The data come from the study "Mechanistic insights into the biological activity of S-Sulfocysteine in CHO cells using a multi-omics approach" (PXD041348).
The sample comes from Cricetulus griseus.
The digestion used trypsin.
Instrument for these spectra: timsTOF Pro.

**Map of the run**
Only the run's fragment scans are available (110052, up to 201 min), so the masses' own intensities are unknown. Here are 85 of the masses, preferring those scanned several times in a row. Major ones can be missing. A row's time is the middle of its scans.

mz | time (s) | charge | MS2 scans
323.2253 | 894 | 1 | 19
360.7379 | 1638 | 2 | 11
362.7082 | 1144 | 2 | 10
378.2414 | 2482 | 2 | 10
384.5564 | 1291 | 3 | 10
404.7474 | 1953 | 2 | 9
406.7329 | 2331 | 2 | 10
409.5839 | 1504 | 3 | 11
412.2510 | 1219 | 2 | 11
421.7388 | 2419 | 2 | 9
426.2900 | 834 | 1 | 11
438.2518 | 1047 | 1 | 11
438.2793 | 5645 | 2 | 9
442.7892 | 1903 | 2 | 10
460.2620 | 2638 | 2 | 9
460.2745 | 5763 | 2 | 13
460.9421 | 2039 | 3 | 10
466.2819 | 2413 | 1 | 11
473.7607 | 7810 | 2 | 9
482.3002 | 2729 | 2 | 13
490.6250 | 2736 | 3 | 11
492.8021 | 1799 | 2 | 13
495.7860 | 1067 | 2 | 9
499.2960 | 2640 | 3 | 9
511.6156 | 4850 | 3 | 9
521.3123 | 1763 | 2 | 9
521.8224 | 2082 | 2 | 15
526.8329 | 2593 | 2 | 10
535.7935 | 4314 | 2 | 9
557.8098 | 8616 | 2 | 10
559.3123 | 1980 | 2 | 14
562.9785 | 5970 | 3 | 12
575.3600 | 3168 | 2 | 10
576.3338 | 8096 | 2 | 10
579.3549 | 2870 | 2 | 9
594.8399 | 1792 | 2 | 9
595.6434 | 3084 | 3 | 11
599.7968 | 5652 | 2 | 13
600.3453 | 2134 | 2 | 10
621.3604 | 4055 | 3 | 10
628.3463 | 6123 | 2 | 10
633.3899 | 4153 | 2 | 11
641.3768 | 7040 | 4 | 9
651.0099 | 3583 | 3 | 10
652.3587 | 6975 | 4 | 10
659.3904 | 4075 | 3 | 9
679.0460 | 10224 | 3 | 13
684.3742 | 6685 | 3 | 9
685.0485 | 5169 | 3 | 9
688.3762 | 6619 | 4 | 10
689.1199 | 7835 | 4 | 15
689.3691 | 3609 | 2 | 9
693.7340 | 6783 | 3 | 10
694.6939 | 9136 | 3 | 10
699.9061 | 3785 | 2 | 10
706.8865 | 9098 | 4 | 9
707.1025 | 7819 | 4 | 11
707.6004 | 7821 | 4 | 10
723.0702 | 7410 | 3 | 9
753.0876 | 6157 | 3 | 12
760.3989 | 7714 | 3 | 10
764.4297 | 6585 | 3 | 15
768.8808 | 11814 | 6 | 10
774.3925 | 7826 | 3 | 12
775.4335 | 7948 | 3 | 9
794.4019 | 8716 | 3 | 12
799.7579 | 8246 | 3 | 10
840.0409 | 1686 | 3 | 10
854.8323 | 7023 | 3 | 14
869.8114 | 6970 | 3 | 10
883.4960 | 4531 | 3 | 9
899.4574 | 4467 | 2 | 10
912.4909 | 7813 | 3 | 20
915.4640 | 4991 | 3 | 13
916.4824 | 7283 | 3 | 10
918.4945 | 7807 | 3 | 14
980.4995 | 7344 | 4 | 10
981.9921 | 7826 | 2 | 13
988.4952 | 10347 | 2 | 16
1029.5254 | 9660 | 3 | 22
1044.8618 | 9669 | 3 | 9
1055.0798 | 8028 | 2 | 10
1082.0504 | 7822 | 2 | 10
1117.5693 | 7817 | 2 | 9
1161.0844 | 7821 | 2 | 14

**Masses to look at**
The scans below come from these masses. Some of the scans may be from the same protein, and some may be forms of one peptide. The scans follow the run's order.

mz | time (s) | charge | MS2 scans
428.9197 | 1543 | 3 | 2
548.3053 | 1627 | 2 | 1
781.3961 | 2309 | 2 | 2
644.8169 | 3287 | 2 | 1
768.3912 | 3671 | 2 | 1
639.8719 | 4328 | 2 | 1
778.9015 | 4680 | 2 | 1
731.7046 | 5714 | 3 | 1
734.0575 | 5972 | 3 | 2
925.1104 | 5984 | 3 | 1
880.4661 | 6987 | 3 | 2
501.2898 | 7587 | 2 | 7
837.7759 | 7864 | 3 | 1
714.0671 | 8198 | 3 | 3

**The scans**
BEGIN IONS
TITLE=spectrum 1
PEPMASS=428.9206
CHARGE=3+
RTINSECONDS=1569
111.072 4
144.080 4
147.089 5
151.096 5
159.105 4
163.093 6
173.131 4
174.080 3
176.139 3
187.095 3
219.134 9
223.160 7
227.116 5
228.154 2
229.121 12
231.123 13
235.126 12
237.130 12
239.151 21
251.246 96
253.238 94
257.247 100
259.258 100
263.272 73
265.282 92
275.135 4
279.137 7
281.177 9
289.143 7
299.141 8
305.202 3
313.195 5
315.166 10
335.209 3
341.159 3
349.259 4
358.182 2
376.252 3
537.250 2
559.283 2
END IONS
Peak identities: no assignments
Suggested sequence: unknown

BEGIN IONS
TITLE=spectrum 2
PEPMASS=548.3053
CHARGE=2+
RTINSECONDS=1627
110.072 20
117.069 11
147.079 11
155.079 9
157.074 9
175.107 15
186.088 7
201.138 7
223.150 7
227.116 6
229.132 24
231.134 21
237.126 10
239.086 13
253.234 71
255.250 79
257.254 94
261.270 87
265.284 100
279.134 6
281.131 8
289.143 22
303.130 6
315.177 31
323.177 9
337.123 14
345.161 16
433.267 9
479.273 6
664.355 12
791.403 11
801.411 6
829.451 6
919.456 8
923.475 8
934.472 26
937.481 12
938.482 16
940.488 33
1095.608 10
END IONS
Peak identities:
b4: 664.36
precursor: 1095.61
b2: 479.27
Suggested sequence: [TMTpro]-SSGQLSGR, very likely, 90%

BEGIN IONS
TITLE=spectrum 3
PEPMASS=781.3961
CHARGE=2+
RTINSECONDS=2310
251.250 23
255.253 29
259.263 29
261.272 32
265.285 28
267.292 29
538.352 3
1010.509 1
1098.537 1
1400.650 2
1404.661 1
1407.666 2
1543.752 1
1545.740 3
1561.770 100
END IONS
Peak identities:
precursor: 1561.77
y2: 538.35
y8: 1010.51
Suggested sequence: [TMTpro]-C[Carbamidomethyl]SGGDGADSK[TMTpro], toss-up, 60%; or something unlisted, toss-up, 40%

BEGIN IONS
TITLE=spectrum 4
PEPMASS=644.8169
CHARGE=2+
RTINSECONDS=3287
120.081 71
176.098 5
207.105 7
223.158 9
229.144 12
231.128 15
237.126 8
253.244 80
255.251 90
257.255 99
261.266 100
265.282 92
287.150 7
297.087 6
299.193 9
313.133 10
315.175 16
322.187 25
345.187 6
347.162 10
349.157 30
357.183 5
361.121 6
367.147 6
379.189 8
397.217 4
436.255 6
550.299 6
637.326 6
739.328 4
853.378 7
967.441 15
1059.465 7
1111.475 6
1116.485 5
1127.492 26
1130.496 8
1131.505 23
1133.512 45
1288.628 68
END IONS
Peak identities:
imm F: 120.08
precursor: 1288.63
y2: 322.19
b6: 967.44
y7: 853.38
b1: 436.26
b2: 550.30
b3: 637.33
y6: 739.33
Suggested sequence: [TMTpro]-MNSSQDFR, very likely, 90%

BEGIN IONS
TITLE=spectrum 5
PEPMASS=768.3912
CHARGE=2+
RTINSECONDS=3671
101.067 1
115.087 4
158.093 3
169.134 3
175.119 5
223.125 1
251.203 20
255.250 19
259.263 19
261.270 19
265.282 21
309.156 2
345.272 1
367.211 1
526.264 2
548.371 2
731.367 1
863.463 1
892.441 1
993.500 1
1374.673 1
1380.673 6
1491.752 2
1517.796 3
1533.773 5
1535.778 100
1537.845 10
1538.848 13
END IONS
Peak identities:
precursor: 1535.78
y1: 175.12
y1-NH3: 158.09
y5-NH3: 526.26
b7: 993.50
y7: 731.37
b6: 892.44
Suggested sequence: [TMTpro]-SGPQMSTPVGDR, very likely, 90%

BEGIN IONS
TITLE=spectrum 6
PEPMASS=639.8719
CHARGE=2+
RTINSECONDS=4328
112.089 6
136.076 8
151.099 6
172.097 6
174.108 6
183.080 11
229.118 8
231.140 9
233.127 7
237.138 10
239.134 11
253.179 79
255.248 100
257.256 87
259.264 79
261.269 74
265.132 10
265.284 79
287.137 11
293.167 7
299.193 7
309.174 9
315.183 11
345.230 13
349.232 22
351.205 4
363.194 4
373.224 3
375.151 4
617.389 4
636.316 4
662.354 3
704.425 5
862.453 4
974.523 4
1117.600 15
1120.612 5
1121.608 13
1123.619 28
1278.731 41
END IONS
Peak identities: no assignments
Suggested sequence: none found

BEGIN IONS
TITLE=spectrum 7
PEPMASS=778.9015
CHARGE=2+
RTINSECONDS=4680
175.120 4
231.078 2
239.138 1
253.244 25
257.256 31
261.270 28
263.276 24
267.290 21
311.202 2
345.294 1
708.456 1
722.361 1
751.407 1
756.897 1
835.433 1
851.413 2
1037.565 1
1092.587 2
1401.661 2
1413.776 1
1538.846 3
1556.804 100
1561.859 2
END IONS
Peak identities:
y1: 175.12
b5: 851.41
b4: 722.36
y7: 835.43
Suggested sequence: [TMTpro]-SSNEEVTSMIR, very likely, 90%

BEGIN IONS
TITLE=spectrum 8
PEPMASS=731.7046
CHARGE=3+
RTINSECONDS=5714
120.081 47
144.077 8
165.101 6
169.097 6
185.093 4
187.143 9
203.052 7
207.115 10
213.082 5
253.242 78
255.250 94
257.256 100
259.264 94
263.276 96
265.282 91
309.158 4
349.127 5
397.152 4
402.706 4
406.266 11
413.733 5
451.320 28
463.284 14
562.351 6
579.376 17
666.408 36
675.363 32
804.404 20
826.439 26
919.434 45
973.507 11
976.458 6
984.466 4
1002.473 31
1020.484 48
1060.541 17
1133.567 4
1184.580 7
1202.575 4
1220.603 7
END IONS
Peak identities:
b7: 1020.48
imm F: 120.08
b6: 919.43
y3: 666.41
b4: 675.36
b7-H2O: 1002.47
y1: 451.32
y4: 826.44
b5: 804.40
y6: 1060.54
y2: 579.38
b2: 463.28
y5: 973.51
b1: 406.27
b9: 1220.60
y2-NH3: 562.35
b8: 1133.57
b9-H2O: 1202.58
Suggested sequence: [TMTpro]-TGPDEDTISFC[Carbamidomethyl]SQK[TMTpro], near certain, 99%

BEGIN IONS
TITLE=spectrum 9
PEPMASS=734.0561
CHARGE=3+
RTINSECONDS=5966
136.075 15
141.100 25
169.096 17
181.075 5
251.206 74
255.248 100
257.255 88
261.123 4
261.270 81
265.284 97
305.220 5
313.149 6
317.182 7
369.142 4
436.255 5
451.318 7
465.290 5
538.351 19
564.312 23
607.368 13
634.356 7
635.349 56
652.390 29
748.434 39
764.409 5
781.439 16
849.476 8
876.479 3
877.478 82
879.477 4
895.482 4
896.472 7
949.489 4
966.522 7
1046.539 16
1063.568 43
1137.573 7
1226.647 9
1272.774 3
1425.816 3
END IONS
Peak identities:
b5: 877.48
b3: 635.35
y7: 1063.57
b4: 748.43
y3: 652.39
b2: 564.31
y2: 538.35
int(PA): 169.10
y4: 781.44
y7-NH3: 1046.54
imm Y: 136.08
y8: 1226.65
a5: 849.48
b7: 1137.57
y6: 966.52
y1: 451.32
b1: 436.26
y4-NH3: 764.41
y6-NH3: 949.49
int(PY): 261.12
y5: 895.48
Suggested sequence: [TMTpro]-MQALEPYPANENSK[TMTpro], near certain, 99%

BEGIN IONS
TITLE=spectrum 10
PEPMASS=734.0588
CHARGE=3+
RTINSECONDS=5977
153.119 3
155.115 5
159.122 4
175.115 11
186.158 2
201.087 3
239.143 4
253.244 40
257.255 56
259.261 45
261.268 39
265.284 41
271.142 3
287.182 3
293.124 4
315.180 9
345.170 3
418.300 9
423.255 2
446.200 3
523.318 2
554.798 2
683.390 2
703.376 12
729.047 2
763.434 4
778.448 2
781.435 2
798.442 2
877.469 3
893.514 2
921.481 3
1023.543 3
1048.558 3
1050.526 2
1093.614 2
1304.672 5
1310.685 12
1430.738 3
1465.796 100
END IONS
Peak identities:
y4-H2O: 763.43
b5: 877.47
y4: 781.44
Suggested sequence: [TMTpro]-MQALEPYPANENSK[TMTpro], toss-up, 60%; or something unlisted, toss-up, 40%

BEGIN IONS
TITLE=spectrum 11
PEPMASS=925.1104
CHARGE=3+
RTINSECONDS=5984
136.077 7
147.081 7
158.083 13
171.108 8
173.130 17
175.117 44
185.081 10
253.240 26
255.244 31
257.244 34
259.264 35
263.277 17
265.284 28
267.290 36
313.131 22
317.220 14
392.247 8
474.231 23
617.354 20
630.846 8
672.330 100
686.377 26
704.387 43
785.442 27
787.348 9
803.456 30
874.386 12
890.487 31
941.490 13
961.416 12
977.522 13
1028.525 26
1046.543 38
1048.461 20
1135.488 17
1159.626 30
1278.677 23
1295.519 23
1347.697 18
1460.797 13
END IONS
Peak identities:
y6: 672.33
y1: 175.12
b5: 704.39
b9-H2O: 1046.54
b7: 890.49
b6: 803.46
b10-H2O: 1159.63
b6-H2O: 785.44
b5-H2O: 686.38
y4: 474.23
b11: 1278.68
y12: 1295.52
y10: 1048.46
b4: 617.35
b12-H2O: 1347.70
y11: 1135.49
b8: 977.52
b13-H2O: 1460.80
y9: 961.42
y8: 874.39
y7: 787.35
b1: 392.25
Suggested sequence: [TMTpro]-SPGASVSSSLTSLC[Carbamidomethyl]SSSSDPTPSDR, near certain, 99%

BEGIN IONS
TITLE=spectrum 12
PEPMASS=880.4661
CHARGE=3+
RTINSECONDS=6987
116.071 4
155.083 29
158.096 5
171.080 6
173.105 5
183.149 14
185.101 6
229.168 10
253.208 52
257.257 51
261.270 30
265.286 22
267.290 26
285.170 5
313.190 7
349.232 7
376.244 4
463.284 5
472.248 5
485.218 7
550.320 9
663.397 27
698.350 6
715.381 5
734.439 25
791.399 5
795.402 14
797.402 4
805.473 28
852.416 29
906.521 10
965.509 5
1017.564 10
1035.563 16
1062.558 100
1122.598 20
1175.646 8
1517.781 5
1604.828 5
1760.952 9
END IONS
Peak identities:
y10: 1062.56
y8: 852.42
int(PG): 155.08
b6: 805.47
b4: 663.40
b5: 734.44
b9: 1122.60
b8: 1035.56
y7: 795.40
b8-H2O: 1017.56
b7: 906.52
b3: 550.32
y11: 1175.65
y6: 698.35
b2: 463.28
y16: 1604.83
y15: 1517.78
y9: 965.51
y4: 472.25
Suggested sequence: [TMTpro]-ASSLAATESPGSTLPIGPPEAEPR, near certain, 99%

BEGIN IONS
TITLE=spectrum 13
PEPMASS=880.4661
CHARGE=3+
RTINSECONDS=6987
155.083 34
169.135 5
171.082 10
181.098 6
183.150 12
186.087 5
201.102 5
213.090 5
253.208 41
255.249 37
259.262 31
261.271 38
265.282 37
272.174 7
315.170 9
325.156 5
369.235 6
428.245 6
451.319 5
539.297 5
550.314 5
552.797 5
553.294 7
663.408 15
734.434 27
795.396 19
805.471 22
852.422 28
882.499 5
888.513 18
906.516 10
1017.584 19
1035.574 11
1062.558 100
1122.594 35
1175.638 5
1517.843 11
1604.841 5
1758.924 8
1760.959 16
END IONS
Same precursor as scan 12 and at about the same time. Shared peaks include scan 12's b7, b8, b9, y7, y8, y10, y11 and y16.
Peak identities:
y10: 1062.56
b9: 1122.59
int(PG): 155.08
y8: 852.42
b5: 734.43
b6: 805.47
y7: 795.40
b7-H2O: 888.51
b4: 663.41
b8: 1035.57
b7: 906.52
int(PGSTLP): 553.29
y2: 272.17
y11: 1175.64
y16: 1604.84
b3: 550.31
Suggested sequence: [TMTpro]-ASSLAATESPGSTLPIGPPEAEPR, near certain, 99%

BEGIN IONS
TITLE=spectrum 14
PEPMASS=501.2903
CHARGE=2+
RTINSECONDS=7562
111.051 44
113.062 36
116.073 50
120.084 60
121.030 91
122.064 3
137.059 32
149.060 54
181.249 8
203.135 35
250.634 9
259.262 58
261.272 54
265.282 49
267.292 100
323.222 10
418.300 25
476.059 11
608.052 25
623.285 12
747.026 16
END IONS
Peak identities: no assignments
Suggested sequence: no reliable match

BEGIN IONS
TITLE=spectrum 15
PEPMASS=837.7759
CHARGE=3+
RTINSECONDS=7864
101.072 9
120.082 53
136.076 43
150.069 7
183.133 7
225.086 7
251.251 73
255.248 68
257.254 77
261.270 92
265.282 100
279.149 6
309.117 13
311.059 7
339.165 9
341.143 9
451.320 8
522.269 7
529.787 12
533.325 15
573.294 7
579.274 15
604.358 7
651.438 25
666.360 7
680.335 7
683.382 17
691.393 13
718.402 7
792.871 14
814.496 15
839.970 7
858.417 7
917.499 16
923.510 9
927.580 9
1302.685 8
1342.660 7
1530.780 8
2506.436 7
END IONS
Peak identities:
imm F: 120.08
imm Y: 136.08
y3: 651.44
y4: 814.50
b2: 533.33
b4: 691.39
y5: 927.58
y1: 451.32
b3: 604.36
Suggested sequence: [TMTpro]-LDASETESFGNEIYTVK[TMTpro], very likely, 90%

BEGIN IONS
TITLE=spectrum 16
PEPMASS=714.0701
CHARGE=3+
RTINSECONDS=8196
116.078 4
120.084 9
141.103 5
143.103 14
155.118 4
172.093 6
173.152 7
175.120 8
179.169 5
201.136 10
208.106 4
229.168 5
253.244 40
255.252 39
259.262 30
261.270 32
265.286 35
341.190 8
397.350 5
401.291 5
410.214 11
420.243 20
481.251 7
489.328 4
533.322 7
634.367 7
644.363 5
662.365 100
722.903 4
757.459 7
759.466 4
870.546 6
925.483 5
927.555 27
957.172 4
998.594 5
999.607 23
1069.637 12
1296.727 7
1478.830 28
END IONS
Peak identities:
b3: 662.37
y14: 1478.83
y8: 927.56
b1: 420.24
y10: 1069.64
y1: 175.12
y6: 757.46
a3: 634.37
b2: 533.32
y7: 870.55
y9: 998.59
b3-H2O: 644.36
b6-H2O: 925.48
y3: 401.29
Suggested sequence: [TMTpro]-DLEPPSQAAGINLEIIR, near certain, 99%

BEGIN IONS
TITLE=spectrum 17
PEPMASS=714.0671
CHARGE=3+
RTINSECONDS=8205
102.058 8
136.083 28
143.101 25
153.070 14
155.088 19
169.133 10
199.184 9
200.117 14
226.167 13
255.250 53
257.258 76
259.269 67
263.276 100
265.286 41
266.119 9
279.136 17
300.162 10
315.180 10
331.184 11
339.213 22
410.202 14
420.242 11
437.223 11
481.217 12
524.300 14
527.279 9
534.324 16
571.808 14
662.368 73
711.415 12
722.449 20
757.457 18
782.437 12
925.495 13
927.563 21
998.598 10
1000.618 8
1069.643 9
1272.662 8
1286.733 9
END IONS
Same precursor as scan 16 and at about the same time. Recurring here: that scan's b1, b3, y6, y8, y9 and y10.
Peak identities:
b3: 662.37
y8: 927.56
y6: 757.46
b6-H2O: 925.50
b1: 420.24
y9: 998.60
y10: 1069.64
Suggested sequence: [TMTpro]-DLEPPSQAAGINLEIIR, very likely, 90%

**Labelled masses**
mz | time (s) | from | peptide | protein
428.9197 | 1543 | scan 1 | not assigned | -
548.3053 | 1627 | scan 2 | [TMTpro]-SSGQLSGR | Uncharacterized protein KIAA1522 homolog isoform X2 (A0A9J7FCF9)
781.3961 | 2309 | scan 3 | [TMTpro]-C[Carbamidomethyl]SGGDGADSK[TMTpro] (uncertain) | Rnmt, if the peptide is right
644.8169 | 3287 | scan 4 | [TMTpro]-MNSSQDFR | Cebpzos
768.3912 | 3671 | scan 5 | [TMTpro]-SGPQMSTPVGDR | Uncharacterized protein KIAA1522 homolog isoform X2 (A0A9J7FCF9)
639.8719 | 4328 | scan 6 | not assigned | -
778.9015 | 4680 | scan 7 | [TMTpro]-SSNEEVTSMIR | Adenylosuccinate synthetase (A0A061HZ00)
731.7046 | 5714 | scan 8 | [TMTpro]-TGPDEDTISFC[Carbamidomethyl]SQK[TMTpro] | Uncharacterized protein KIAA1522 homolog isoform X2 (A0A9J7FCF9)
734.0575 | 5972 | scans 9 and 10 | [TMTpro]-MQALEPYPANENSK[TMTpro] | Rnmt
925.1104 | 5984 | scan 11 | [TMTpro]-SPGASVSSSLTSLC[Carbamidomethyl]SSSSDPTPSDR | Uncharacterized protein KIAA1522 homolog isoform X2 (A0A9J7FCF9)
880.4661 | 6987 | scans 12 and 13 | [TMTpro]-ASSLAATESPGSTLPIGPPEAEPR | Uncharacterized protein KIAA1522 homolog isoform X2 (A0A9J7FCF9)
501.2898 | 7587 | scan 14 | not assigned | -
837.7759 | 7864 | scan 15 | [TMTpro]-LDASETESFGNEIYTVK[TMTpro] | Rnmt
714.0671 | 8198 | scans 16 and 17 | [TMTpro]-DLEPPSQAAGINLEIIR | Adenylosuccinate synthetase (A0A061HZ00)

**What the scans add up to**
- Scans 2, 5, 8, 11, 12 and 13: 5 peptides of Uncharacterized protein KIAA1522 homolog isoform X2 (Kiaa1522, A0A9J7FCF9). These scans cover residues 155-168, 477-484, 618-654 and 933-956 of its 1081 residues.
- Scans 7, 16 and 17: 2 peptides of Adenylosuccinate synthetase (H671_5g14819, A0A061HZ00). These scans cover residues 398-408 and 569-585 of its 1540 residues.
- Scans 9 and 15: 2 peptides of mRNA cap guanine-N(7) methyltransferase (Rnmt, A0A8C2QPL7). These scans cover residues 310-326 and 397-410 of its 458 residues. Scans 3 and 10 may belong here too.